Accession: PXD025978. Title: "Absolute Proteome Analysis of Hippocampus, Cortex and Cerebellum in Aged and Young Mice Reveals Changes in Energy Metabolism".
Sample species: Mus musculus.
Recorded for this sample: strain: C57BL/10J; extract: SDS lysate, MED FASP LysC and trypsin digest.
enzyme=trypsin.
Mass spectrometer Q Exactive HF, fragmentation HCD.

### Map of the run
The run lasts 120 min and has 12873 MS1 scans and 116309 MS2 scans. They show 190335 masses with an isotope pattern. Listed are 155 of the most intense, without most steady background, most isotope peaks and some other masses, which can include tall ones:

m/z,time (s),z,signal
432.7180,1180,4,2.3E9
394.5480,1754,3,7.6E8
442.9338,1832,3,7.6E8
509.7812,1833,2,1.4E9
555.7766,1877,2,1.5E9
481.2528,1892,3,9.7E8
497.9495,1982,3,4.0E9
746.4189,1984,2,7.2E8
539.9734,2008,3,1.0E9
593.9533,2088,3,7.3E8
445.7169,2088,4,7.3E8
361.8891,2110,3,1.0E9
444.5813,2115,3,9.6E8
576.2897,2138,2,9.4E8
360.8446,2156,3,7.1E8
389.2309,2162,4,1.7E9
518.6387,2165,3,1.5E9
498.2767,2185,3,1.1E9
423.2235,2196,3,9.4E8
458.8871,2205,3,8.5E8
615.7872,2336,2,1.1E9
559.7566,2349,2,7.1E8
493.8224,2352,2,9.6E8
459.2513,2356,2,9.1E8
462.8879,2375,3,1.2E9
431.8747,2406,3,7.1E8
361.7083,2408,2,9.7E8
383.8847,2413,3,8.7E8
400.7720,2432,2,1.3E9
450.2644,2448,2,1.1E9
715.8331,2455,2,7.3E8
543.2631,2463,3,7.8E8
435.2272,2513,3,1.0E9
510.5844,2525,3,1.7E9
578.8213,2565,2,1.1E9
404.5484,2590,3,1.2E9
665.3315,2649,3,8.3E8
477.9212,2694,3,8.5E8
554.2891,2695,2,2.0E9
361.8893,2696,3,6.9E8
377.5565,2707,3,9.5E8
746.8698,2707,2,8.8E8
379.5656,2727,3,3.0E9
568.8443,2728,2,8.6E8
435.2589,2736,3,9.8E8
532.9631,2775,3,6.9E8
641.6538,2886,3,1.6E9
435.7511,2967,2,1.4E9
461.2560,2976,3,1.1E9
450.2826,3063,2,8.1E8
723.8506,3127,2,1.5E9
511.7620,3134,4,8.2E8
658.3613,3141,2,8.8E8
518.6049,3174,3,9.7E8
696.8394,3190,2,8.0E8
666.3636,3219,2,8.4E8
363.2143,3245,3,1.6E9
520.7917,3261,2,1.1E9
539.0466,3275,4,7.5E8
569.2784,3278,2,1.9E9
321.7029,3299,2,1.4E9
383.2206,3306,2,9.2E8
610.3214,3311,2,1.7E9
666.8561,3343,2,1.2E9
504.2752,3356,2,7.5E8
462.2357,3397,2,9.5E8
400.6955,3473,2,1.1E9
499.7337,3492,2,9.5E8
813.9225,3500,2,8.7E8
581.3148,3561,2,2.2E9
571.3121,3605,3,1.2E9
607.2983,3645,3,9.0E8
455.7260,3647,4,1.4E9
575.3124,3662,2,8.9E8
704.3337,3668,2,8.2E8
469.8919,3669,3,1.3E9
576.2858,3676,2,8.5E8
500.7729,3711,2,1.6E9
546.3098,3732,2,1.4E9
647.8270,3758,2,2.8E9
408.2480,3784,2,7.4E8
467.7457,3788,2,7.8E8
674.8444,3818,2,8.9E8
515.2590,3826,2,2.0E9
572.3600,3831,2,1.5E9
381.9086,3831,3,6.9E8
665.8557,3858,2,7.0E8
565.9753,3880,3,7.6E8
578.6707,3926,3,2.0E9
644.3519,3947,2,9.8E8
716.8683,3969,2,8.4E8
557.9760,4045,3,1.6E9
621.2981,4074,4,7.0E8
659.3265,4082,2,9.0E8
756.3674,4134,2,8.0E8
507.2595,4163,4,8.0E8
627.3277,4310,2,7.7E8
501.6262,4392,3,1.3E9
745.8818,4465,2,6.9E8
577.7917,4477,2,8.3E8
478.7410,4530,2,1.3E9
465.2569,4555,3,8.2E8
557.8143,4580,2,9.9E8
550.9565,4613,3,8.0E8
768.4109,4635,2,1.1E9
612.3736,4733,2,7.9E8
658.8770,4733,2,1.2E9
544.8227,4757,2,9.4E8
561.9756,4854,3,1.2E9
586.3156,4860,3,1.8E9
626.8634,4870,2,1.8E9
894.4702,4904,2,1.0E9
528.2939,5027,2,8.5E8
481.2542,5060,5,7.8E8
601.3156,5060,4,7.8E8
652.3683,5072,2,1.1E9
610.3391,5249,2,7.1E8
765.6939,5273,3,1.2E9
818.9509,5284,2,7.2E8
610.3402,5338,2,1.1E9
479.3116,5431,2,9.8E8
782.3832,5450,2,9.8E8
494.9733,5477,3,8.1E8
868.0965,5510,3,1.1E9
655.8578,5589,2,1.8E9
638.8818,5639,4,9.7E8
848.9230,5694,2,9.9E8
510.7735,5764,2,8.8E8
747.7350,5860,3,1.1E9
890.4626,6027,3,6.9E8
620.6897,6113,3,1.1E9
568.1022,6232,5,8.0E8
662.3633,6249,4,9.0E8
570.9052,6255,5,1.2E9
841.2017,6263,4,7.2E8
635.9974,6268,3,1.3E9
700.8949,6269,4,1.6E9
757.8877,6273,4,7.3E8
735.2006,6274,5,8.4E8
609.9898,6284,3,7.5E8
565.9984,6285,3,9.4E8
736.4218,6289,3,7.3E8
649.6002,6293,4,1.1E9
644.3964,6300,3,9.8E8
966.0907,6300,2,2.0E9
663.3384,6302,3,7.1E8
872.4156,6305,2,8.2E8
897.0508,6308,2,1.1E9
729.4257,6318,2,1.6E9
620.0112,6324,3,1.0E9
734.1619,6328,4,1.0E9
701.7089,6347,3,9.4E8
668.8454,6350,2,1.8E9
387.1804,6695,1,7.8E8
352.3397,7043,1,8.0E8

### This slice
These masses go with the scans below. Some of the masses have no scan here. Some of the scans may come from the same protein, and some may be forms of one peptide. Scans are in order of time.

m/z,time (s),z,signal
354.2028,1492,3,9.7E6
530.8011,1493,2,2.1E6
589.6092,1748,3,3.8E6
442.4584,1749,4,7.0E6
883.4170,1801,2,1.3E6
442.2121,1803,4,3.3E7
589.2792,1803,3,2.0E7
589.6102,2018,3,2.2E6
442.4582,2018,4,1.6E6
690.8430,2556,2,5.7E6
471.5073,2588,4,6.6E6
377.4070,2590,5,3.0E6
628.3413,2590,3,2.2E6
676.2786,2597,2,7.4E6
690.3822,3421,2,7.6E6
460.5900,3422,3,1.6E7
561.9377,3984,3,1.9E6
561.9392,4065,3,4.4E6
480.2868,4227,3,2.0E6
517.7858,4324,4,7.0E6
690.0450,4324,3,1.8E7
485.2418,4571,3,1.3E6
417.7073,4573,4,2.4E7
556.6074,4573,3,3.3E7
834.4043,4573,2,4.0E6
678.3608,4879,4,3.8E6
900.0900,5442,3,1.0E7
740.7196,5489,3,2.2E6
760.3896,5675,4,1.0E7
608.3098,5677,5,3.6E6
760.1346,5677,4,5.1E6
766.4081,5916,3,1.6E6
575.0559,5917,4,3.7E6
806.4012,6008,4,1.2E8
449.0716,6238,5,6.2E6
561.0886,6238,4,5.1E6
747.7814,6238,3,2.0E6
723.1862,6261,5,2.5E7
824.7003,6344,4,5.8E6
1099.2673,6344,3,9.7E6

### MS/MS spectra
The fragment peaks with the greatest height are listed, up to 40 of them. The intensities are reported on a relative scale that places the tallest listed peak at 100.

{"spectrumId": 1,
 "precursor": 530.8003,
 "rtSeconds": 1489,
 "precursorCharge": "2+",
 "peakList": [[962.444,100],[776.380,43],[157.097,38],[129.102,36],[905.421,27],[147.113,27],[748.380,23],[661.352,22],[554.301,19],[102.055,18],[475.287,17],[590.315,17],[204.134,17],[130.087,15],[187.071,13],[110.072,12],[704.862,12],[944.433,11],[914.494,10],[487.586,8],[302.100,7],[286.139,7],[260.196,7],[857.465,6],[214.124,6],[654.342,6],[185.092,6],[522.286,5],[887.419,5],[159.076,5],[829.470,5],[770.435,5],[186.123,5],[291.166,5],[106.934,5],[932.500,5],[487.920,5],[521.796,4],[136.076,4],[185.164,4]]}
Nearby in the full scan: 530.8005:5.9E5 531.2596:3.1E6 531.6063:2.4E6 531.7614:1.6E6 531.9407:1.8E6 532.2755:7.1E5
First choice: VIRNIACSGK [90%]
Labelled peaks: 129.102 [y1-H2O] | 130.087 [y1-NH3] | 147.113 [y1] | 185.164 [a2] | 186.123 [y2-H2O] | 204.134 [y2] | 291.166 [y3] | 521.796 [precursor-H2O^2+] | 522.286 [precursor-NH3^2+] | 770.435 [b7] | 829.470 [a8] | 857.465 [b8] | 914.494 [b9]

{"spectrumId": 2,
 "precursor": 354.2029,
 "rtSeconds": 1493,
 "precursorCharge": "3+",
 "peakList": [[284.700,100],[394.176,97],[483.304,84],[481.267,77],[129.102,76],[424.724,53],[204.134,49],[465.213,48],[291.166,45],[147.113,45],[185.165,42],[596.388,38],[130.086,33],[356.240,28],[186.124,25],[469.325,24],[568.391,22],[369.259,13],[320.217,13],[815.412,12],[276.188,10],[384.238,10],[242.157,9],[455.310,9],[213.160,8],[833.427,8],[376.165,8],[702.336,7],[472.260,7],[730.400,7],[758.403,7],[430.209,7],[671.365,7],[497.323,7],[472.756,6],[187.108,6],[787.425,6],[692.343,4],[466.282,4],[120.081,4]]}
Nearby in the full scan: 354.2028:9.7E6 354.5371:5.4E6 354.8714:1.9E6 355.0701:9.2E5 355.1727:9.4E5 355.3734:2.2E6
The same neutral mass as scan 1, at another charge and at about the same time. Recurring here: that scan's y1, y2 and y3.
First choice: VIRNIACSGK [99%]
Labelled peaks: 129.102 [y1-H2O] | 130.086 [y1-NH3] | 147.113 [y1] | 185.165 [a2] | 186.124 [y2-H2O] | 187.108 [y2-NH3] | 204.134 [y2] | 213.160 [b2] | 242.157 [b4^2+] | 291.166 [y3] | 369.259 [b3] | 376.165 [y4-H2O] | 384.238 [internal IRN] | 394.176 [y4] | 424.724 [y8^2+] | 455.310 [a4] | 465.213 [y5] | 466.282 [b4-NH3] | 472.260 [y9-H2O^2+] | 472.756 [y9-NH3^2+] | 481.267 [y9^2+] | 483.304 [b4] | 497.323 [internal IRNI] | 568.391 [a5] | 596.388 [b5] | 692.343 [y7]

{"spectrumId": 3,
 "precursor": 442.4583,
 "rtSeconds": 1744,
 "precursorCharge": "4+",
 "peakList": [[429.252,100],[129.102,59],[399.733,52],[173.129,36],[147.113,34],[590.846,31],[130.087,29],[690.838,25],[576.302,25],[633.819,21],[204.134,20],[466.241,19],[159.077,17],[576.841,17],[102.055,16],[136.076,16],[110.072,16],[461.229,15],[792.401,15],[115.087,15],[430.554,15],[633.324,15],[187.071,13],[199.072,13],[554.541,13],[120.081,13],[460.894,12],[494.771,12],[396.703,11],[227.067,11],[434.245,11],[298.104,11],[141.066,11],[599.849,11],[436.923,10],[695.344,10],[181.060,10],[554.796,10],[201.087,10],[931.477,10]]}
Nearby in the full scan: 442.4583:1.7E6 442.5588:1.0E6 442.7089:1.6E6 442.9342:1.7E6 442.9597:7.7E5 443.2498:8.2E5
First choice: EDAAN(deam)NYARGHYTVGK [50%] / EDAANN(deam)YARGHYTVGK [35%]
The doubt is over which residue is modified.
Labelled peaks under the best match: 102.055 [a1] | 110.072 [immonium H] | 129.102 [y1-H2O] | 130.087 [y1-NH3] | 136.076 [immonium Y] | 147.113 [y1] | 204.134 [y2] | 227.067 [b2-H2O] | 298.104 [b3-H2O] | 460.894 [y12^3+] | 461.229 [y12^3+ isotope] | 494.771 [y9^2+] | 576.302 [y10^2+] | 633.324 [y11^2+] | 690.838 [y12^2+]

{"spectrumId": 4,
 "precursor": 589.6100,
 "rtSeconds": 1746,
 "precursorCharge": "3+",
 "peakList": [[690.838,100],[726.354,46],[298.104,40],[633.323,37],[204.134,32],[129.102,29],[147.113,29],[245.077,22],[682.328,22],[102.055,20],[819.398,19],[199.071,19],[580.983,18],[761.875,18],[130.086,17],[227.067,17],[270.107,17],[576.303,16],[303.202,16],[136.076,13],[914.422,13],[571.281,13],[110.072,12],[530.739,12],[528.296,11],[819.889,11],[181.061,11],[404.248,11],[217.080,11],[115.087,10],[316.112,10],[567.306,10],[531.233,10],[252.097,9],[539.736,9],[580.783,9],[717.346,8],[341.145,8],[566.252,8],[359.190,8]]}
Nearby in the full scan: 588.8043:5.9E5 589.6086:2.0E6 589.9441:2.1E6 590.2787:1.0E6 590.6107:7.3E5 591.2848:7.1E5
First choice: EDAAN(deam)NYARGHYTVGK [95%] / EDAANN(deam)YARGHYTVGK [5%]
The doubt is over which residue is modified.
Labelled peaks under the best match: 102.055 [a1] | 110.072 [immonium H] | 129.102 [y1-H2O] | 130.086 [y1-NH3] | 136.076 [immonium Y] | 147.113 [y1] | 204.134 [y2] | 217.080 [a2] | 227.067 [b2-H2O] | 245.077 [b2] | 298.104 [b3-H2O] | 303.202 [y3] | 316.112 [b3] | 404.248 [y4] | 567.306 [y5] | 576.303 [y10^2+] | 633.323 [y11^2+] | 682.328 [y12-NH3^2+] | 690.838 [y12^2+] | 717.346 [y13-H2O^2+] | 726.354 [y13^2+] | 761.875 [y14^2+] | 819.398 [y15^2+]

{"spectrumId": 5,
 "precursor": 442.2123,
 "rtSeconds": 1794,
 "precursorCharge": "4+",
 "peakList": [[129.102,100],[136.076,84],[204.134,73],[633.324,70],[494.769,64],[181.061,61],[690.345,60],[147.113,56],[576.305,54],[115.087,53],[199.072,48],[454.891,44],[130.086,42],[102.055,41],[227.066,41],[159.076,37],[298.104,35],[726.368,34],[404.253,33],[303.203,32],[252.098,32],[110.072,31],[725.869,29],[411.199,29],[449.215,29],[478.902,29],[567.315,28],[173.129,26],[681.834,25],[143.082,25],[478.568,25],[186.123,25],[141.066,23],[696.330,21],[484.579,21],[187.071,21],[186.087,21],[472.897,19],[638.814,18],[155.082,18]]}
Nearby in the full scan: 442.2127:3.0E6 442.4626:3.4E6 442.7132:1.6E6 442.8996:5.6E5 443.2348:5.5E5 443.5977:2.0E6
Compared with scan 4, this peptide measures about 0.99 Da lighter. Recurring here: scan 4's y1, y2, y3, y4, y5, y10^2+ and y11^2+. Moved by the same mass, divided by the ion's charge: that scan's y12^2+ to 690.345, y13^2+ to 725.869.
First choice: EDAANNYARGHYTVGK [99%]
Labelled peaks: 102.055 [a1] | 110.072 [immonium H] | 115.087 [internal AA-CO] | 129.102 [y1-H2O] | 130.086 [y1-NH3] | 136.076 [immonium Y] | 143.082 [internal AA] | 147.113 [y1] | 159.076 [internal DA-CO] | 186.087 [internal AN] | 186.123 [y2-H2O] | 187.071 [internal DA] | 204.134 [y2] | 227.066 [b2-H2O] | 298.104 [b3-H2O] | 303.203 [y3] | 404.253 [y4] | 494.769 [y9^2+] | 567.315 [y5] | 576.305 [y10^2+] | 633.324 [y11^2+] | 681.834 [y12-NH3^2+] | 690.345 [y12^2+] | 725.869 [y13^2+] | 726.368 [y13^2+ isotope]

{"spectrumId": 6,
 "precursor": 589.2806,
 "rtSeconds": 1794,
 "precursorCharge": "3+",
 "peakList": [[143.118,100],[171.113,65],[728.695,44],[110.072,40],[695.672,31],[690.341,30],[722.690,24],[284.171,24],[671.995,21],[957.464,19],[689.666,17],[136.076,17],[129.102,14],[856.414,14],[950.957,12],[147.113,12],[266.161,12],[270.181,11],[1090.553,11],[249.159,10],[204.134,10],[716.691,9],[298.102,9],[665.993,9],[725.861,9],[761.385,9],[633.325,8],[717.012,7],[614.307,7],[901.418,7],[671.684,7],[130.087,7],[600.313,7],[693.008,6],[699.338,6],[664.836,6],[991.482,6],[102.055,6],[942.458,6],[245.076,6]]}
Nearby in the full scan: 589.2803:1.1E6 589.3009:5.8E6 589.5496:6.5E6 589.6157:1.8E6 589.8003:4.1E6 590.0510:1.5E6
Same neutral mass as scan 5, at another charge and at about the same time. Shared peaks include that scan's y1, y2, y11^2+, y12^2+ and y13^2+.
First choice: EDAANNYARGHYTVGK [90%]
Labelled peaks: 102.055 [a1] | 110.072 [immonium H] | 129.102 [y1-H2O] | 130.087 [y1-NH3] | 136.076 [immonium Y] | 147.113 [y1] | 204.134 [y2] | 245.076 [b2] | 298.102 [b3-H2O] | 633.325 [y11^2+] | 690.341 [y12^2+] | 725.861 [y13^2+] | 761.385 [y7]

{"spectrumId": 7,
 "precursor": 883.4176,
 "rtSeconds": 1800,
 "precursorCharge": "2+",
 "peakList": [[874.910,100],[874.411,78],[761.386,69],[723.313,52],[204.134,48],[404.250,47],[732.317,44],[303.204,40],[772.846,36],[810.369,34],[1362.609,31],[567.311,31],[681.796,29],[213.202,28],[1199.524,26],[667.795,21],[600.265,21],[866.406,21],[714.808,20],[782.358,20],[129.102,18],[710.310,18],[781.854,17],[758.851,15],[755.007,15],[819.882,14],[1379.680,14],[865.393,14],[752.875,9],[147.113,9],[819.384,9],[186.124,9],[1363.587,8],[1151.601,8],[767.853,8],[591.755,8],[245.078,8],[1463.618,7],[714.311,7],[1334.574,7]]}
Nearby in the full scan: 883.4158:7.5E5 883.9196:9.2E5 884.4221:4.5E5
The same neutral mass as scan 5, at another charge and at about the same time. The peaks in common include that scan's y1, y2, y3, y4 and y5.
First choice: EDAANNYARGHYTVGK [99%]
Labelled peaks: 129.102 [y1-H2O] | 147.113 [y1] | 186.124 [y2-H2O] | 204.134 [y2] | 245.078 [b2] | 303.204 [y3] | 404.250 [y4] | 567.311 [y5] | 591.755 [b11-NH3^2+] | 600.265 [b11^2+] | 681.796 [b12^2+] | 723.313 [b13-H2O^2+] | 732.317 [b13^2+] | 752.875 [y14-NH3^2+] | 761.386 [y7] | 772.846 [b14-H2O^2+] | 781.854 [b14^2+] | 782.358 [b14^2+ isotope] | 810.369 [b15^2+] | 874.411 [precursor-H2O^2+] | 874.910 [precursor-NH3^2+] | 1151.601 [y10] | 1199.524 [b11] | 1379.680 [y12] | 1463.618 [b13]

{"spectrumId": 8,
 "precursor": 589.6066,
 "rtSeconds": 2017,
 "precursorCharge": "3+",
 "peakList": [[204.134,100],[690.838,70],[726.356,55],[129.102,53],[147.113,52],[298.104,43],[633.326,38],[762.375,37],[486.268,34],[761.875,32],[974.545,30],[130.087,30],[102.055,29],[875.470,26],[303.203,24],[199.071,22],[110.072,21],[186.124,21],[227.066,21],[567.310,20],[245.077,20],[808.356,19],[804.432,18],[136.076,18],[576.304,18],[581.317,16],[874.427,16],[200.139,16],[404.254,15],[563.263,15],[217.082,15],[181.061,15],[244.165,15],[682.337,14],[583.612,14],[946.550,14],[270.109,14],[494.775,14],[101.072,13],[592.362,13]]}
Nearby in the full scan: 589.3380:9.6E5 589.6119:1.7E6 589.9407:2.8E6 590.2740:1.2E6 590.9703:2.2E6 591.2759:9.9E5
The same precursor as scan 4, but 5 min later. The peaks in common include scan 4's y3, y4, y5, y10^2+, y11^2+, y12^2+, y13^2+ and y14^2+.
First choice: EDAAN(deam)NYARGHYTVGK [95%]
Labelled peaks: 102.055 [a1] | 110.072 [immonium H] | 129.102 [y1-H2O] | 130.087 [y1-NH3] | 136.076 [immonium Y] | 147.113 [y1] | 186.124 [y2-H2O] | 204.134 [y2] | 217.082 [a2] | 227.066 [b2-H2O] | 245.077 [b2] | 298.104 [b3-H2O] | 303.203 [y3] | 404.254 [y4] | 494.775 [y9^2+] | 567.310 [y5] | 576.304 [y10^2+] | 583.612 [precursor-H2O^3+] | 633.326 [y11^2+] | 690.838 [y12^2+] | 726.356 [y13^2+] | 761.875 [y14^2+] | 762.375 [y14^2+ isotope]

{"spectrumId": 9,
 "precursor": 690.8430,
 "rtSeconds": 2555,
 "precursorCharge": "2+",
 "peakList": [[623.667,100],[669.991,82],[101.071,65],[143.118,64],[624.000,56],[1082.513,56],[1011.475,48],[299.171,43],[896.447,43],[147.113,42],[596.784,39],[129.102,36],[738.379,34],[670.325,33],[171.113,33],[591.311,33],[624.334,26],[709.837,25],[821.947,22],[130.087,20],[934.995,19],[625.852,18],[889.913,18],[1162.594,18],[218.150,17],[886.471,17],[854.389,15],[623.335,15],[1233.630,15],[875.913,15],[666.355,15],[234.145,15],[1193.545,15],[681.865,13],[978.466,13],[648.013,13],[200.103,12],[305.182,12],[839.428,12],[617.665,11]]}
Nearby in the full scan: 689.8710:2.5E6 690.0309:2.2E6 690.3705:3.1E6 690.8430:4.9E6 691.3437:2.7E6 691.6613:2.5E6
First choice: GIQADGTFGTQASK [99%]
Labelled peaks: 101.071 [immonium Q] | 129.102 [y1-H2O] | 130.087 [y1-NH3] | 143.118 [a2] | 147.113 [y1] | 171.113 [b2] | 200.103 [internal QA] | 234.145 [y2] | 299.171 [b3] | 305.182 [y3] | 591.311 [y6] | 596.784 [y12-H2O^2+] | 738.379 [y7] | 839.428 [y8] | 896.447 [y9] | 1011.475 [y10] | 1082.513 [y11] | 1193.545 [y12-NH3]

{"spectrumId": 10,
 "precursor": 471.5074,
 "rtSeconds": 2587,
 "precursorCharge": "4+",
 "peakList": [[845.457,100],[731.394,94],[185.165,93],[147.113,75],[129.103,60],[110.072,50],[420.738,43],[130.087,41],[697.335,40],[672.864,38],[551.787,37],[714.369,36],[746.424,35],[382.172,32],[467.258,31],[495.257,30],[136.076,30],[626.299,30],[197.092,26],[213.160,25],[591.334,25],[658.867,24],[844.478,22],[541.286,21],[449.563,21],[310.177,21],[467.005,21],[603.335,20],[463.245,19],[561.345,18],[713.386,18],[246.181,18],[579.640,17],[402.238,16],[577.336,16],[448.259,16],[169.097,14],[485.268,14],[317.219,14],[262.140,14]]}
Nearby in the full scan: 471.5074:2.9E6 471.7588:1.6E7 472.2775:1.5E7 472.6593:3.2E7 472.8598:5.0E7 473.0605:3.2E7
First choice: VNARERIVGWYHTGPK [90%]
Labelled peaks: 110.072 [immonium H] | 129.103 [y1-H2O] | 130.087 [y1-NH3] | 136.076 [immonium Y] | 147.113 [y1] | 197.092 [b2-NH3] | 402.238 [y4] | 467.005 [precursor-H2O^4+] | 467.258 [precursor-H2O^4+ isotope] | 579.640 [b15^3+] | 591.334 [b10^2+] | 672.864 [b11^2+]

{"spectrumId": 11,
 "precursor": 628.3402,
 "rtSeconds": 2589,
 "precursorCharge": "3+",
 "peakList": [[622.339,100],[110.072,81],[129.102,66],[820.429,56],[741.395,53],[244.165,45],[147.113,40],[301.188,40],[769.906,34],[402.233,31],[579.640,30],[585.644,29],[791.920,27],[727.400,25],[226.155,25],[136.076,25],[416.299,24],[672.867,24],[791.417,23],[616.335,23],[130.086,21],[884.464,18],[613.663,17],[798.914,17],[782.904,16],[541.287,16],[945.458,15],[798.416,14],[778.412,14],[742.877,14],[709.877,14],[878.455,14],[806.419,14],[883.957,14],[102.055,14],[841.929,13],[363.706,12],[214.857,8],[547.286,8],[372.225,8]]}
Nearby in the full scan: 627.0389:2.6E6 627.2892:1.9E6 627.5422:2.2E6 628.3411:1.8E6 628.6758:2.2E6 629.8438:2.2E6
The same neutral mass as scan 10, in a different charge state and at about the same time. The peaks in common include scan 10's b11^2+, y1 and y4.
First choice: VNARERIVGWYHTGPK [90%]
Labelled peaks: 102.055 [immonium E] | 110.072 [immonium H] | 129.102 [y1-H2O] | 130.086 [y1-NH3] | 136.076 [immonium Y] | 147.113 [y1] | 226.155 [y2-H2O] | 244.165 [y2] | 301.188 [y3] | 363.706 [b6^2+] | 402.233 [y4] | 622.339 [precursor-H2O^3+] | 672.867 [b11^2+] | 741.395 [b12^2+] | 782.904 [b13-H2O^2+] | 791.417 [y13-NH3^2+] | 791.920 [b13^2+] | 820.429 [b14^2+] | 883.957 [y15-NH3^2+] | 884.464 [y15-NH3^2+ isotope] | 945.458 [y8]

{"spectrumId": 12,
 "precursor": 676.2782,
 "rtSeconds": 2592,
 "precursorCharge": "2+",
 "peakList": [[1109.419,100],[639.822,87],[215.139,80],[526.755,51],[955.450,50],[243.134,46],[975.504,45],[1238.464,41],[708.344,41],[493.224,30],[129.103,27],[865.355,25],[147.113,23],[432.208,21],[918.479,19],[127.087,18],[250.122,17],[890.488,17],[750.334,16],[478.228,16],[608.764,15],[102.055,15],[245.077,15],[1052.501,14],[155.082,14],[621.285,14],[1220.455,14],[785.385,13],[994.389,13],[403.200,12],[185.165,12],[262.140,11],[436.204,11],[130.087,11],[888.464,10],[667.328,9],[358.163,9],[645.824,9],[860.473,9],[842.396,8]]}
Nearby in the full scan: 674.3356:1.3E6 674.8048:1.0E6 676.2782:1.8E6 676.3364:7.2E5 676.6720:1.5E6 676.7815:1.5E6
First choice: IEDEDEQGWCK [99%]
Labelled peaks: 102.055 [immonium E] | 129.103 [y1-H2O] | 130.087 [y1-NH3] | 147.113 [y1] | 215.139 [a2] | 243.134 [b2] | 245.077 [internal ED] | 250.122 [y2] | 358.163 [b3] | 436.204 [y3] | 493.224 [y4] | 621.285 [y5] | 750.334 [y6] | 865.355 [y7] | 994.389 [y8] | 1109.419 [y9] | 1220.455 [y10-H2O] | 1238.464 [y10]

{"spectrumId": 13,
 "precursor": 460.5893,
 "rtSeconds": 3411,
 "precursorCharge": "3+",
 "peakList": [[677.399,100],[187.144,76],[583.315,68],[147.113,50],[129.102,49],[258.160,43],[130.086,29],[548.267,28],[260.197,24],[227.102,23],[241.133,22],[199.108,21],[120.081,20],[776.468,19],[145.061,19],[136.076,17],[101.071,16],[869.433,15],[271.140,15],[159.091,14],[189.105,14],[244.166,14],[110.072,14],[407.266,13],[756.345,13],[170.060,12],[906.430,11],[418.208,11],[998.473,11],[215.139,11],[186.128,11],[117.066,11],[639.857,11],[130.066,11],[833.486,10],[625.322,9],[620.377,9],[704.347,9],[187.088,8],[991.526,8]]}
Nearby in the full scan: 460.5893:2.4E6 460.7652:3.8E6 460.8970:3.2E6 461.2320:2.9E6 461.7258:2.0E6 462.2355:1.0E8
First choice: TIYRELEQSIK [90%]
Labelled peaks: 101.071 [immonium Q] | 129.102 [y1-H2O] | 130.086 [y1-NH3] | 136.076 [immonium Y] | 147.113 [y1] | 187.144 [a2] | 215.139 [b2] | 260.197 [y2] | 583.315 [y9^2+] | 639.857 [y10^2+]

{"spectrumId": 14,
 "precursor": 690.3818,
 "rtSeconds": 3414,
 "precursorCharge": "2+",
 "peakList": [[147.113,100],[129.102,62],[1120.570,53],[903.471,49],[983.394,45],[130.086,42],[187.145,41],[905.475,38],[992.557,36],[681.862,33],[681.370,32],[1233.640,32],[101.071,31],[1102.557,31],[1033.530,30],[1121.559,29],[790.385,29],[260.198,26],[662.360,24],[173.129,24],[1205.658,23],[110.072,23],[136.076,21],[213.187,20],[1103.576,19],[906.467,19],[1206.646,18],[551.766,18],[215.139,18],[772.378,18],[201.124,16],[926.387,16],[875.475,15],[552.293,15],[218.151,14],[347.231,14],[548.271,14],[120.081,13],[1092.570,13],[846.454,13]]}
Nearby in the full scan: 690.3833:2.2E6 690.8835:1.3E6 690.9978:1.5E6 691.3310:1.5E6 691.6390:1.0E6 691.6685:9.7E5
The same neutral mass as scan 13, in a different charge state and at about the same time. Recurring here: that scan's b2, y1 and y2.
First choice: TIYRELEQSIK [99%]
Labelled peaks: 101.071 [immonium Q] | 129.102 [y1-H2O] | 130.086 [y1-NH3] | 136.076 [immonium Y] | 147.113 [y1] | 173.129 [internal SI-CO] | 187.145 [a2] | 201.124 [internal SI] | 215.139 [b2] | 260.198 [y2] | 347.231 [y3] | 681.370 [precursor-H2O^2+] | 681.862 [precursor-NH3^2+] | 846.454 [y7] | 905.475 [b7] | 1033.530 [b8] | 1092.570 [a9] | 1102.557 [b9-H2O] | 1120.570 [b9] | 1205.658 [a10] | 1233.640 [b10]

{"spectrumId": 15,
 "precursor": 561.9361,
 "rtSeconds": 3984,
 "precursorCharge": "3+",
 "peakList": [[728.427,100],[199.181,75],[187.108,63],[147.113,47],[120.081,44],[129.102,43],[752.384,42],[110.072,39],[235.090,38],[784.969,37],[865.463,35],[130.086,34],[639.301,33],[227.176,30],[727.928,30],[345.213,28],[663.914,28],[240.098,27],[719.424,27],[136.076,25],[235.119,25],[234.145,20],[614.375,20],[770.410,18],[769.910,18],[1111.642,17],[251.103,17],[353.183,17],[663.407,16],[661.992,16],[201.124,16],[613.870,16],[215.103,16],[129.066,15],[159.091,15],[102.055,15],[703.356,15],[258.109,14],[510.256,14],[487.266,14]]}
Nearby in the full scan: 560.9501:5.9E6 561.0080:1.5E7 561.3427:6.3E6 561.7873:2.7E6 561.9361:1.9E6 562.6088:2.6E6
First choice: DVVNMLM(ox)YHDRFK [35%] / DVVNM(ox)LMYHDRFK [10%]
The doubt is over which residue is modified.
Labelled peaks under the best match: 110.072 [immonium H] | 120.081 [immonium F] | 129.102 [y1-H2O] | 130.086 [y1-NH3] | 136.076 [immonium Y] | 147.113 [y1] | 187.108 [a2] | 215.103 [b2]

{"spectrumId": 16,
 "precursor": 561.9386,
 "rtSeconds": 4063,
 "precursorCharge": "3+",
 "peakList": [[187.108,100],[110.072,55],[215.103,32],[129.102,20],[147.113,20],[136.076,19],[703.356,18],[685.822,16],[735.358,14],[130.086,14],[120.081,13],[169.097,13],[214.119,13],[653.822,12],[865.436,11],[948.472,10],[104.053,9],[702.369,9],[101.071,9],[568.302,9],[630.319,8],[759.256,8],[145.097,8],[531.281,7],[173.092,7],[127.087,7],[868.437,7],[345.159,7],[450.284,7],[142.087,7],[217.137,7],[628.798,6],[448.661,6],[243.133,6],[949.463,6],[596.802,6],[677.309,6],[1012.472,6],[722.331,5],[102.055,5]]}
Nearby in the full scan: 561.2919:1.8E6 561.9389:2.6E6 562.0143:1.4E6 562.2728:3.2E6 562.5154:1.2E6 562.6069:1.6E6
First choice: DVVNMLM(ox)YHDRFK [95%] / DVVNM(ox)LMYHDRFK [5%]
The doubt is over which residue is modified.
Labelled peaks under the best match: 104.053 [immonium M] | 110.072 [immonium H] | 120.081 [immonium F] | 129.102 [y1-H2O] | 130.086 [y1-NH3] | 136.076 [immonium Y] | 147.113 [y1] | 187.108 [a2] | 214.119 [internal VN] | 215.103 [b2] | 345.159 [internal VNM] | 450.284 [y3] | 596.802 [y9-CH4SO^2+] | 628.798 [y9^2+] | 653.822 [y10-CH4SO^2+] | 677.309 [y10-NH3^2+] | 685.822 [y10^2+] | 702.369 [y5] | 703.356 [y11-CH4SO^2+] | 735.358 [y11^2+] | 865.436 [y6] | 948.472 [y7-CH4SO] | 1012.472 [y7]

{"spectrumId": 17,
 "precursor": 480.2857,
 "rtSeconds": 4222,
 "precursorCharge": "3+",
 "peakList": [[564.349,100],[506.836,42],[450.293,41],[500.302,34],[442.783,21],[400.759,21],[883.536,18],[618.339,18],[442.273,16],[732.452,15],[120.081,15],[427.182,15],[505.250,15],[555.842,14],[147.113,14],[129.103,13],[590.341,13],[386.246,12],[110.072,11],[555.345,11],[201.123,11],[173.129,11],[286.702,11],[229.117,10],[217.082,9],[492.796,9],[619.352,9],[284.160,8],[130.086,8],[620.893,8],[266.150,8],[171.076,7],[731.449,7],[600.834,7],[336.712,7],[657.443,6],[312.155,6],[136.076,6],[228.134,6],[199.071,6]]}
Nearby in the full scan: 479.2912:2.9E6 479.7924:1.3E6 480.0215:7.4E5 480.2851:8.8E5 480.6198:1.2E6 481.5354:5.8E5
First choice: ESID(-h2o)LVLDRIRK [35%] / ES(-h2o)IDLVLDRIRK [30%] / E(-h2o)SIDLVLDRIRK [25%]
The doubt is over which residue is modified.
Labelled peaks under the best match: 129.103 [y1-H2O] | 130.086 [y1-NH3] | 147.113 [y1] | 199.071 [b2-H2O] | 217.082 [b2] | 286.702 [y4^2+] | 312.155 [b3-H2O] | 400.759 [y6^2+] | 427.182 [b4] | 450.293 [y7^2+] | 506.836 [y8^2+] | 555.345 [y9^2+] | 555.842 [y9^2+ isotope]

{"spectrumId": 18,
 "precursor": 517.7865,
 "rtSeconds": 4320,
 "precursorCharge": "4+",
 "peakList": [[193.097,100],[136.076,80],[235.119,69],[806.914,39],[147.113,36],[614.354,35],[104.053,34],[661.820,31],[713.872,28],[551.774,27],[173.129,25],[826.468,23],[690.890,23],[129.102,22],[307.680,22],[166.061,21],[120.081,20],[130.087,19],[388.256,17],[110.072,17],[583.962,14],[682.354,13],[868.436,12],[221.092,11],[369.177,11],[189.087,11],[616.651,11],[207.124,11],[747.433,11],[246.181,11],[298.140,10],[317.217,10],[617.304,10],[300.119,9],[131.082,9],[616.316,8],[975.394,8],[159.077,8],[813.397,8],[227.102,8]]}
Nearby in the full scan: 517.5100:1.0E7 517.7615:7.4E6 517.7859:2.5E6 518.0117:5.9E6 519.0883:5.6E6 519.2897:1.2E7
First choice: DTTVGTLSQRITNQVHGLK [90%]
Labelled peaks: 110.072 [immonium H] | 129.102 [y1-H2O] | 130.087 [y1-NH3] | 147.113 [y1] | 189.087 [a2] | 300.119 [b3-H2O] | 317.217 [y3] | 690.890 [y12^2+] | 747.433 [y13^2+] | 826.468 [y15^2+]

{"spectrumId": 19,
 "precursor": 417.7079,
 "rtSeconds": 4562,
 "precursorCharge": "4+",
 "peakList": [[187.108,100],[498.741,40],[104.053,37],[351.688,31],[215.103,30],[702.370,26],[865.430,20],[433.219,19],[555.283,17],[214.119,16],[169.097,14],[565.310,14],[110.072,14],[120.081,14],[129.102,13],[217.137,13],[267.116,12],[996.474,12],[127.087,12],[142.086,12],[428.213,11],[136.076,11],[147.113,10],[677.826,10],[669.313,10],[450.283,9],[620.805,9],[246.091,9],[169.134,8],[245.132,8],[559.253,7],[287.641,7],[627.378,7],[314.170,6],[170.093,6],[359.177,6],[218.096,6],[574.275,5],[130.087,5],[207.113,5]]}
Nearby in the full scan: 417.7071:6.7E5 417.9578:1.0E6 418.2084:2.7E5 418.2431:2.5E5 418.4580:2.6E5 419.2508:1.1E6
Against scan 16, this peptide measures about 15.99 Da lighter. Recurring here: scan 16's b2, y1, y3, y5 and y6. Moved by the same mass, divided by the ion's charge: that scan's y7 to 996.474, y9^2+ to 620.805, y10^2+ to 677.826.
First choice: DVVNMLMYHDRFK [99%]
Labelled peaks: 104.053 [immonium M] | 110.072 [immonium H] | 120.081 [immonium F] | 129.102 [y1-H2O] | 130.087 [y1-NH3] | 136.076 [immonium Y] | 147.113 [y1] | 187.108 [a2] | 214.119 [internal VN] | 215.103 [b2] | 217.137 [internal ML-CO] | 218.096 [internal NM-CO] | 245.132 [internal ML] | 246.091 [internal NM] | 314.170 [b3] | 351.688 [y5^2+] | 359.177 [internal NML] | 428.213 [b4] | 433.219 [y6^2+] | 450.283 [y3] | 498.741 [y7^2+] | 555.283 [y8^2+] | 559.253 [b5] | 565.310 [y4] | 620.805 [y9^2+] | 669.313 [y10-NH3^2+] | 677.826 [y10^2+] | 702.370 [y5] | 865.430 [y6] | 996.474 [y7]

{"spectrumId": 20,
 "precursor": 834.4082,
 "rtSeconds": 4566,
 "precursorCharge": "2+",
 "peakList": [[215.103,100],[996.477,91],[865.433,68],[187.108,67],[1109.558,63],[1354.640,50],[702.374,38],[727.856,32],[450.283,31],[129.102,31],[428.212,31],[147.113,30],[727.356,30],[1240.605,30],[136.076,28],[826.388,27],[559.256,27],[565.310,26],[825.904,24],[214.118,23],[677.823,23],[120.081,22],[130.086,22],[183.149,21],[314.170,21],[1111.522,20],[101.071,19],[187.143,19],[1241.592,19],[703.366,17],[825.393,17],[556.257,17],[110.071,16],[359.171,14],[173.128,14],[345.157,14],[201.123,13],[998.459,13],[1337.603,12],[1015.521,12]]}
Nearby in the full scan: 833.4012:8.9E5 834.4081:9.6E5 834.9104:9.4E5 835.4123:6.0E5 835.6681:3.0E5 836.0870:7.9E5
Same neutral mass as scan 19, at another charge and at about the same time. Shared peaks include that scan's b5, y1, y3, y4, y5, y6, y7 and y10^2+.
First choice: DVVNMLMYHDRFK [99%]
Labelled peaks: 110.071 [immonium H] | 120.081 [immonium F] | 129.102 [y1-H2O] | 130.086 [y1-NH3] | 136.076 [immonium Y] | 147.113 [y1] | 187.108 [a2] | 214.118 [internal VN] | 215.103 [b2] | 314.170 [b3] | 345.157 [internal VNM] | 428.212 [b4] | 450.283 [y3] | 559.256 [b5] | 565.310 [y4] | 677.823 [y10^2+] | 702.374 [y5] | 727.356 [y11^2+] | 727.856 [y11^2+ isotope] | 865.433 [y6] | 996.477 [y7] | 1109.558 [y8] | 1240.605 [y9] | 1337.603 [y10-NH3] | 1354.640 [y10]

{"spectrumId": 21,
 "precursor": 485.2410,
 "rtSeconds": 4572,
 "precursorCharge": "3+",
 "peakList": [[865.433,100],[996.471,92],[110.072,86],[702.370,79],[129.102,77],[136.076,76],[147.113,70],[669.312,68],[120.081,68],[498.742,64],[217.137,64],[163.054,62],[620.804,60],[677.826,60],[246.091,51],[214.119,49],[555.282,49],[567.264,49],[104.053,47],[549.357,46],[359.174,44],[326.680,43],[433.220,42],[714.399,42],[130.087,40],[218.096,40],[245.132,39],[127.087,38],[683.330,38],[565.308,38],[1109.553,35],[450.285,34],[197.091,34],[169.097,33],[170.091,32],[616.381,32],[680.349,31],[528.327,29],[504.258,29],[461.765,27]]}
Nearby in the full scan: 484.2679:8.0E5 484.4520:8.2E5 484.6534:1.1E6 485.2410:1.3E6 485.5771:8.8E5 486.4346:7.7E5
Relative to scan 20, the neutral mass is about 214.10 Da lighter. The two peak together, so the shorter may have broken off the longer in the ion source. Recurring here: that scan's y1, y3, y4, y5, y6, y7, y8 and y10^2+. Moved by the same mass: scan 20's b4 to 214.119 (b2 here).
First choice: VNMLMYHDRFK [99%]
Labelled peaks: 104.053 [immonium M] | 110.072 [immonium H] | 120.081 [immonium F] | 129.102 [y1-H2O] | 130.087 [y1-NH3] | 136.076 [immonium Y] | 147.113 [y1] | 197.091 [b2-NH3] | 214.119 [b2] | 217.137 [internal ML-CO] | 218.096 [internal NM-CO] | 245.132 [internal ML] | 246.091 [internal NM] | 359.174 [internal NML] | 433.220 [y6^2+] | 450.285 [y3] | 498.742 [y7^2+] | 555.282 [y8^2+] | 565.308 [y4] | 620.804 [y9^2+] | 669.312 [y10-NH3^2+] | 677.826 [y10^2+] | 702.370 [y5] | 865.433 [y6] | 996.471 [y7] | 1109.553 [y8]

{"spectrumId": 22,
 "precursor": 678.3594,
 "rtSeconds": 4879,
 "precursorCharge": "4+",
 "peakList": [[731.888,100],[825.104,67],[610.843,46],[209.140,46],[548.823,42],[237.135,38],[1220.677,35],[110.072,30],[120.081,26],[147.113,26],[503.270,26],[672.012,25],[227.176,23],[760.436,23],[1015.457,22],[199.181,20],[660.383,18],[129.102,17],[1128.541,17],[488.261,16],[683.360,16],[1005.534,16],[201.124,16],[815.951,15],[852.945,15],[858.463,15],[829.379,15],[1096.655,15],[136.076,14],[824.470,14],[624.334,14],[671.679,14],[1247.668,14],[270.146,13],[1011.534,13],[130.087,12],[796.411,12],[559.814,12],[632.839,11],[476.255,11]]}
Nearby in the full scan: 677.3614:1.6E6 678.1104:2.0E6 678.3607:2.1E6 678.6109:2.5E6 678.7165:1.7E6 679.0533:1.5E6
First choice: HVPRAVMVDLEPTVVDEVRAGTYR via the M+1 peak [90%]
Labelled peaks: 110.072 [immonium H] | 136.076 [immonium Y] | 201.124 [internal TV] | 209.140 [a2] | 237.135 [b2] | 476.255 [y8^2+] | 488.261 [y13^3+] | 503.270 [b9^2+] | 559.814 [b10^2+] | 624.334 [b11^2+] | 632.839 [y11^2+] | 683.360 [y12^2+] | 731.888 [y13^2+] | 796.411 [y14^2+] | 825.104 [y22^3+] | 852.945 [y15^2+] | 1005.534 [b9] | 1247.668 [b11]

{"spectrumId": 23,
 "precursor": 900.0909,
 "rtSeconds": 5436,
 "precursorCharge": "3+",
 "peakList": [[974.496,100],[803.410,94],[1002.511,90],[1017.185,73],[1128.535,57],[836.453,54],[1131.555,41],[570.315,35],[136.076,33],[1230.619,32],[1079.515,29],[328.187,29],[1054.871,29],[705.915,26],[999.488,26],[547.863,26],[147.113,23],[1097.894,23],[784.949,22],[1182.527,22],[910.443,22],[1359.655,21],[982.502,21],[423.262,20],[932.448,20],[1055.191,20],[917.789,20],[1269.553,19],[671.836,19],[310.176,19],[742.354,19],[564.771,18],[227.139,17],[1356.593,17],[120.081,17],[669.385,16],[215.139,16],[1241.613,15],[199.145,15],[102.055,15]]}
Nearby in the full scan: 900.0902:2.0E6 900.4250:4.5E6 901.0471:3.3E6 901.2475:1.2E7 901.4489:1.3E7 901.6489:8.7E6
First choice: AYHEQLSVAEITSSCFEPNSQMVK [90%]
Labelled peaks: 102.055 [immonium E] | 120.081 [immonium F] | 136.076 [immonium Y] | 147.113 [y1] | 564.771 [b10^2+] | 671.836 [b12^2+] | 742.354 [b6] | 803.410 [y7] | 910.443 [b8-H2O] | 932.448 [y8] | 999.488 [b9] | 1079.515 [y9] | 1128.535 [b10] | 1182.527 [y10] | 1241.613 [b11] | 1269.553 [y11] | 1356.593 [y12]

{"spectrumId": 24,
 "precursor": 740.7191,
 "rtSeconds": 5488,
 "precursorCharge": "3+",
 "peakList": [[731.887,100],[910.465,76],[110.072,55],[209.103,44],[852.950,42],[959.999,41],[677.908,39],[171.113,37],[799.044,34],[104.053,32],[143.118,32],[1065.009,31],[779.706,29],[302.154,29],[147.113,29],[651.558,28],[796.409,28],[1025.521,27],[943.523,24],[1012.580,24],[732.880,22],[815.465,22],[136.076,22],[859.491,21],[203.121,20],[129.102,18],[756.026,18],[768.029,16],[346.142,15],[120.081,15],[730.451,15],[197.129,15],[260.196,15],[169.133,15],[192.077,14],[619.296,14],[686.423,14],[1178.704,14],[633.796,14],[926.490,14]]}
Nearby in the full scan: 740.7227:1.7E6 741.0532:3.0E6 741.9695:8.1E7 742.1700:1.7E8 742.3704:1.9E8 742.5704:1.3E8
First choice: AVMVDLEPTVVDEVRAGTYR [90%]
Labelled peaks: 104.053 [immonium M] | 136.076 [immonium Y] | 143.118 [a2] | 171.113 [b2] | 302.154 [b3] | 346.142 [internal MVD] | 731.887 [y13^2+] | 796.409 [y14^2+] | 852.950 [y15^2+] | 910.465 [y16^2+] | 959.999 [y17^2+] | 1025.521 [y18^2+]

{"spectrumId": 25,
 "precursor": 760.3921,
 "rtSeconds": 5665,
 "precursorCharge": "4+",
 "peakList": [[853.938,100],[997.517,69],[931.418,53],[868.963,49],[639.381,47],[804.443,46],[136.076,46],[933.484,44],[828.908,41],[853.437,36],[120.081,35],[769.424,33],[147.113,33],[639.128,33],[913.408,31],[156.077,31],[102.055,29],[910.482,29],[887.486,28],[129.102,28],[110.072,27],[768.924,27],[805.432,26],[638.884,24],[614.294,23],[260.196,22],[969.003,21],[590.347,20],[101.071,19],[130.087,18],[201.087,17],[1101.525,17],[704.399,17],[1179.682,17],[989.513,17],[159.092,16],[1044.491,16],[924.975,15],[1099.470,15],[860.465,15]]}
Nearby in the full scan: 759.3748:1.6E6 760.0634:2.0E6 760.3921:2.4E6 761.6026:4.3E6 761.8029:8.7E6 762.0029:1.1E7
First choice: TFEHVTSEIGAEEAEEVGVEHLLRDIK via the M+1 peak [90%]
Labelled peaks: 102.055 [immonium E] | 110.072 [immonium H] | 120.081 [immonium F] | 129.102 [y1-H2O] | 130.087 [y1-NH3] | 147.113 [y1] | 201.087 [internal AE] | 260.196 [y2] | 590.347 [y10^2+] | 614.294 [b5] | 704.399 [y12^2+] | 768.924 [y13^2+] | 769.424 [y13^2+ isotope] | 804.443 [y14^2+] | 868.963 [y15^2+] | 913.408 [b8-H2O] | 924.975 [y16-NH3^2+] | 931.418 [b8] | 933.484 [y16^2+] | 969.003 [y17^2+] | 997.517 [y18^2+] | 1044.491 [b9] | 1101.525 [b10] | 1179.682 [y10]

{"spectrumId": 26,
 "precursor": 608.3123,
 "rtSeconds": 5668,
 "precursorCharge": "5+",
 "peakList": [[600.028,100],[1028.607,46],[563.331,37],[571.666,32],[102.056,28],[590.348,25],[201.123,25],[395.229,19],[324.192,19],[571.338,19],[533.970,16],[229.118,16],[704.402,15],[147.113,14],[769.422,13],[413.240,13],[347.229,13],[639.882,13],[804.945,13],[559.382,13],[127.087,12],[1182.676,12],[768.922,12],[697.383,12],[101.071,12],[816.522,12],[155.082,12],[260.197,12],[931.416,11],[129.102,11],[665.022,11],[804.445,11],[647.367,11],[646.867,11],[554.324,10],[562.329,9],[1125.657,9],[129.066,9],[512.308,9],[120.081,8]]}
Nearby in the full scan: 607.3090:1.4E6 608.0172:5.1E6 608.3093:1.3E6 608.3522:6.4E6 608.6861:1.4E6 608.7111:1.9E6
First choice: TFEHVTSEIGAEEAEEVGVEHLLRDIK [90%]
Labelled peaks: 102.056 [immonium E] | 120.081 [immonium F] | 129.102 [y1-H2O] | 147.113 [y1] | 260.197 [y2] | 590.348 [y10^2+] | 639.882 [y11^2+] | 704.402 [y12^2+] | 768.922 [y13^2+] | 769.422 [y13^2+ isotope] | 804.445 [y14^2+] | 804.945 [y14^2+ isotope] | 931.416 [b8]
Likely co-fragmented peptide: EVIAVQGPPDGTVLVSIK, 3+, precursor 608.02. Ions: 229.118 [b2] | 347.229 [y3] | 413.240 [b4] | 512.308 [b5] | 559.382 [y5] | 816.522 [y8] | 1028.607 [y10] | 1125.657 [y11] | 1182.676 [y12]

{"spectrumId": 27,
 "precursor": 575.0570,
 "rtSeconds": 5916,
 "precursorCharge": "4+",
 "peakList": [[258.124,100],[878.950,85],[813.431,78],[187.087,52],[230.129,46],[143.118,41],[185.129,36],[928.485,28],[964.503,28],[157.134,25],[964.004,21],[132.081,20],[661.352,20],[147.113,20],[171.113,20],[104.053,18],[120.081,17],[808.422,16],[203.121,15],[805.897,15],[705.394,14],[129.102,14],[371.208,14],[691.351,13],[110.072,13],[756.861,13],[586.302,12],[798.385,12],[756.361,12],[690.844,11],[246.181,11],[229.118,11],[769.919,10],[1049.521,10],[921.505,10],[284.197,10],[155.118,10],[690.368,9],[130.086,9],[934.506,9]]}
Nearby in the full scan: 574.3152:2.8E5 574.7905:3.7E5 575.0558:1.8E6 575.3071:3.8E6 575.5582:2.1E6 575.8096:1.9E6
First choice: AWIAVMSEAERVSELHLEVK [90%]
Labelled peaks: 104.053 [immonium M] | 110.072 [immonium H] | 129.102 [y1-H2O] | 130.086 [y1-NH3] | 143.118 [internal AV-CO] | 147.113 [y1] | 157.134 [internal IA-CO] | 171.113 [internal AV] | 185.129 [internal IA] | 229.118 [internal EV] | 230.129 [a2] | 246.181 [y2] | 258.124 [b2] | 284.197 [internal IAV] | 371.208 [b3] | 586.302 [y15^3+] | 705.394 [y12^2+] | 769.919 [y13^2+] | 813.431 [y14^2+] | 878.950 [y15^2+] | 928.485 [y16^2+] | 964.004 [y17^2+] | 964.503 [y17^2+ isotope]

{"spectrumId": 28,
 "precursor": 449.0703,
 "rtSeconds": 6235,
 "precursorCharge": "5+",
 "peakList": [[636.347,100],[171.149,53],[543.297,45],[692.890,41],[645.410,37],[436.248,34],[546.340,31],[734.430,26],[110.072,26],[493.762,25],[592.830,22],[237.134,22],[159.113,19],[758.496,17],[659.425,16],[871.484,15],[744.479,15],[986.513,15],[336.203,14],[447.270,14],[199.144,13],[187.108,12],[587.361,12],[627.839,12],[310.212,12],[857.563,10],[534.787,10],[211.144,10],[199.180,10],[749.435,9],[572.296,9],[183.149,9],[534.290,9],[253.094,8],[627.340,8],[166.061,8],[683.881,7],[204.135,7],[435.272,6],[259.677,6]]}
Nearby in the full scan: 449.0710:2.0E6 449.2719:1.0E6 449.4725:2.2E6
First choice: VVVHPLVLLSVVDHFNRIGK [99%]
Labelled peaks: 110.072 [immonium H] | 159.113 [y3^2+] | 171.149 [a2] | 183.149 [internal PL-CO] | 187.108 [y2-NH3] | 199.144 [b2] | 204.135 [y2] | 211.144 [internal PL] | 237.134 [internal VH] | 253.094 [internal DH] | 310.212 [internal PLV] | 336.203 [internal VVH] | 435.272 [b4] | 436.248 [y7^2+] | 447.270 [internal VHPL] | 493.762 [y8^2+] | 534.290 [y9-H2O^2+] | 534.787 [y9-NH3^2+] | 543.297 [y9^2+] | 587.361 [y5] | 592.830 [y10^2+] | 627.340 [y11-H2O^2+] | 627.839 [y11-NH3^2+] | 636.347 [y11^2+] | 645.410 [b6] | 683.881 [y12-H2O^2+] | 692.890 [y12^2+] | 734.430 [y6] | 744.479 [b7] | 749.435 [y13^2+] | 857.563 [b8] | 871.484 [y7] | 986.513 [y8]

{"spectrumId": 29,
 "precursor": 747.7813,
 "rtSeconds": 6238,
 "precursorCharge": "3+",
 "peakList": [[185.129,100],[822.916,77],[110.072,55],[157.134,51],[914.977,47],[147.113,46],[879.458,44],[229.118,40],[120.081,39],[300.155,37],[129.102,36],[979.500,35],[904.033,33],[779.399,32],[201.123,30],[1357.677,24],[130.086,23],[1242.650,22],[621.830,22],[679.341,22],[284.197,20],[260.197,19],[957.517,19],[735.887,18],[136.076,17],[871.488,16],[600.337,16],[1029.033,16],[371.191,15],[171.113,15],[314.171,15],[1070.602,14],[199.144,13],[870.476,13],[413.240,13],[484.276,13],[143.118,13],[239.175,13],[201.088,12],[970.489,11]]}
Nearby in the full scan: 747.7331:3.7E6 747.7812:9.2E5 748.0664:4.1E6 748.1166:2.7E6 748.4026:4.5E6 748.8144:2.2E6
First choice: VVVHPLVLLSVVDHFNRIGK [60%]
Labelled peaks: 110.072 [immonium H] | 120.081 [immonium F] | 129.102 [y1-H2O] | 130.086 [y1-NH3] | 147.113 [y1] | 199.144 [b2] | 314.171 [internal VVD] | 871.488 [y7] | 904.033 [y16^2+]
Likely co-fragmented peptide: LAVEALSSLDGDLSGRYYALK, 3+, precursor 747.73. Ions: 185.129 [b2] | 260.197 [y2] | 284.197 [b3] | 413.240 [b4] | 484.276 [b5] | 957.517 [y8] | 1070.602 [y9] | 1242.650 [y11] | 1357.677 [y12]

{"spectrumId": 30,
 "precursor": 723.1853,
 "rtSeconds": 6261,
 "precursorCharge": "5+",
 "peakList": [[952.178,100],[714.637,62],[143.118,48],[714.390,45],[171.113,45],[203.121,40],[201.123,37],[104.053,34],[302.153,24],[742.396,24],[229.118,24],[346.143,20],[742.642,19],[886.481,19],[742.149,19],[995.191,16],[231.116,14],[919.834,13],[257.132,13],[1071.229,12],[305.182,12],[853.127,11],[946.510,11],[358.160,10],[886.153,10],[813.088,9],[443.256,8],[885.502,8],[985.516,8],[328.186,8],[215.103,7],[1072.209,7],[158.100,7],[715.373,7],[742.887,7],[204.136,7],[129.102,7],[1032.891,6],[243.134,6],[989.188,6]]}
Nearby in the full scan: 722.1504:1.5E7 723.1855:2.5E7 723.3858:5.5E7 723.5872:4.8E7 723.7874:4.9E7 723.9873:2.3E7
First choice: AVMVDLEPTVVDEVRAGTYRQLFHPEQLITGK [90%]
Labelled peaks: 104.053 [immonium M] | 129.102 [y1-H2O] | 143.118 [a2] | 171.113 [b2] | 201.123 [y4-NH3^2+] | 203.121 [internal VM-CO] | 204.136 [y2] | 215.103 [internal VD] | 229.118 [internal DL] | 231.116 [internal VM] | 243.134 [internal LE] | 302.153 [b3] | 305.182 [y3] | 328.186 [internal VDL] | 346.143 [internal MVD] | 358.160 [internal DLE] | 443.256 [y8^2+] | 853.127 [y22^3+] | 885.502 [y8] | 886.153 [y23^3+] | 886.481 [y23^3+ isotope] | 919.834 [y24^3+] | 952.178 [y25^3+] | 995.191 [y26^3+] | 1032.891 [y27^3+] | 1071.229 [y28^3+]

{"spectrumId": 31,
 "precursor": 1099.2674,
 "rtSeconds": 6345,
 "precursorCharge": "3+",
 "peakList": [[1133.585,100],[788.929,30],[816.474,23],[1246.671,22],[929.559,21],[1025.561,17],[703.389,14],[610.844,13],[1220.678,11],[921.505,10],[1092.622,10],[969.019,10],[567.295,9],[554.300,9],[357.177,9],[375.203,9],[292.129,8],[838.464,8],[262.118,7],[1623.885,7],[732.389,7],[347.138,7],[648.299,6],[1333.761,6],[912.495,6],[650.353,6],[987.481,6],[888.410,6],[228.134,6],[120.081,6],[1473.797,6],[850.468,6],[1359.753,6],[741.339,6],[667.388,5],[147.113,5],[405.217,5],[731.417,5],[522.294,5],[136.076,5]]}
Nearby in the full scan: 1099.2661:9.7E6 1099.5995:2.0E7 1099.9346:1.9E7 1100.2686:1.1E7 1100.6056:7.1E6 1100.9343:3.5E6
First choice: LPINHQIIYQLQDVFNLLPDASLQEFVK [99%]
Labelled peaks: 120.081 [immonium F] | 136.076 [immonium Y] | 147.113 [y1] | 228.134 [internal IN] | 262.118 [internal FN] | 292.129 [internal YQ] | 357.177 [internal LQD] | 375.203 [internal FNL] | 522.294 [y4] | 567.295 [y10^2+] | 610.844 [b10^2+] | 650.353 [y5] | 667.388 [b11^2+] | 703.389 [b6] | 731.417 [b12^2+] | 788.929 [b13^2+] | 816.474 [b7] | 838.464 [b14^2+] | 850.468 [y7] | 921.505 [y8] | 929.559 [b8] | 969.019 [b16^2+] | 1025.561 [b17^2+] | 1092.622 [b9] | 1133.585 [y10] | 1220.678 [b10] | 1246.671 [y11] | 1333.761 [b11] | 1359.753 [y12] | 1473.797 [y13]

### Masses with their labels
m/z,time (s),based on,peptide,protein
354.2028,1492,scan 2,VIRNIACSGK,Pygb
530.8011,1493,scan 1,VIRNIACSGK,Pygb
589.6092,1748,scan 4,EDAAN(deam)NYARGHYTVGK (site uncertain),Tuba8
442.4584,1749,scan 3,EDAAN(deam)NYARGHYTVGK (site uncertain),Tuba8
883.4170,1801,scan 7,EDAANNYARGHYTVGK,Tuba8
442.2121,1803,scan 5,EDAANNYARGHYTVGK,Tuba8
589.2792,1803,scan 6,EDAANNYARGHYTVGK,Tuba8
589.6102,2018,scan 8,EDAAN(deam)NYARGHYTVGK,Tuba8
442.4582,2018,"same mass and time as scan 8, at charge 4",EDAAN(deam)NYARGHYTVGK,Tuba8
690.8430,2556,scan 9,GIQADGTFGTQASK,Tuba8
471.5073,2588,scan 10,VNARERIVGWYHTGPK,Psmd7
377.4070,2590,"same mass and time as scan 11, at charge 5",VNARERIVGWYHTGPK,Psmd7
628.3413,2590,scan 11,VNARERIVGWYHTGPK,Psmd7
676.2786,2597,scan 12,IEDEDEQGWCK,Pacsin2
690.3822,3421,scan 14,TIYRELEQSIK,Pacsin2
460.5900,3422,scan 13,TIYRELEQSIK,Pacsin2
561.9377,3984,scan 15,DVVNMLM(ox)YHDRFK (only a guess),"Pygb, if the peptide is right"
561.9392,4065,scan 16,DVVNMLM(ox)YHDRFK (site uncertain),Pygb
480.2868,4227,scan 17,ESID(-h2o)LVLDRIRK (site uncertain),Tuba8
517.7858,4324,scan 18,DTTVGTLSQRITNQVHGLK,Psmd7
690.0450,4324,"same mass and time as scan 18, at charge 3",DTTVGTLSQRITNQVHGLK,Psmd7
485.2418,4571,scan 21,VNMLMYHDRFK,Pygb
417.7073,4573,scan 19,DVVNMLMYHDRFK,Pygb
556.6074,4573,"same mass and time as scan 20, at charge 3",DVVNMLMYHDRFK,Pygb
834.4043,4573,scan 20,DVVNMLMYHDRFK,Pygb
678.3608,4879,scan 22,HVPRAVMVDLEPTVVDEVRAGTYR via the M+1 peak,Tuba8
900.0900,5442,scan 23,AYHEQLSVAEITSSCFEPNSQMVK,Tuba8
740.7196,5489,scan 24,AVMVDLEPTVVDEVRAGTYR,Tuba8
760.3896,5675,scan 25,TFEHVTSEIGAEEAEEVGVEHLLRDIK via the M+1 peak,Psmd7
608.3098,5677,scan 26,TFEHVTSEIGAEEAEEVGVEHLLRDIK,Psmd7
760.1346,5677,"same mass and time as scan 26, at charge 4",TFEHVTSEIGAEEAEEVGVEHLLRDIK,Psmd7
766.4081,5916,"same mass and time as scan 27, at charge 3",AWIAVMSEAERVSELHLEVK,Pacsin2
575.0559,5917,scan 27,AWIAVMSEAERVSELHLEVK,Pacsin2
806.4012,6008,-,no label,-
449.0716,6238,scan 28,VVVHPLVLLSVVDHFNRIGK,Psmd7
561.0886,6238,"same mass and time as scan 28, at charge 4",VVVHPLVLLSVVDHFNRIGK,Psmd7
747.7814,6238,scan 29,VVVHPLVLLSVVDHFNRIGK (uncertain),"Psmd7, if the peptide is right"
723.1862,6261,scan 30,AVMVDLEPTVVDEVRAGTYRQLFHPEQLITGK,Tuba8
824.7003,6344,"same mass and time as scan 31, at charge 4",LPINHQIIYQLQDVFNLLPDASLQEFVK,Psmd7
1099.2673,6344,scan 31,LPINHQIIYQLQDVFNLLPDASLQEFVK,Psmd7

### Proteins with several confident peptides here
- Scans 1, 2, 16, 19, 20 and 21: 3 peptides of Glycogen phosphorylase, brain form (Pygb, Q8CI94). These scans cover residues 761-773 and 802-811 of its 843 residues. Scan 15 may belong here too.
- Scans 3, 4, 5, 6, 7, 8, 9, 17, 22, 23, 24 and 30: 7 peptides of Tubulin alpha-8 chain (Tuba8, Q9JJZ2). These scans cover residues 29-42, 61-124 and 281-304 of its 449 residues.
- Scans 10, 11, 18, 25, 26, 28 and 31: 5 peptides of 26S proteasome non-ATPase regulatory subunit 7 (Psmd7, P26516). These scans cover residues 9-28, 85-100, 154-199 and 220-247 of its 321 residues. Scan 29 may belong here too.
- Scans 12, 13, 14 and 27: 3 peptides of Protein kinase C and casein kinase substrate in neurons protein 2 (Pacsin2, Q9WVE8). These scans cover residues 82-101, 265-275 and 456-466 of its 486 residues.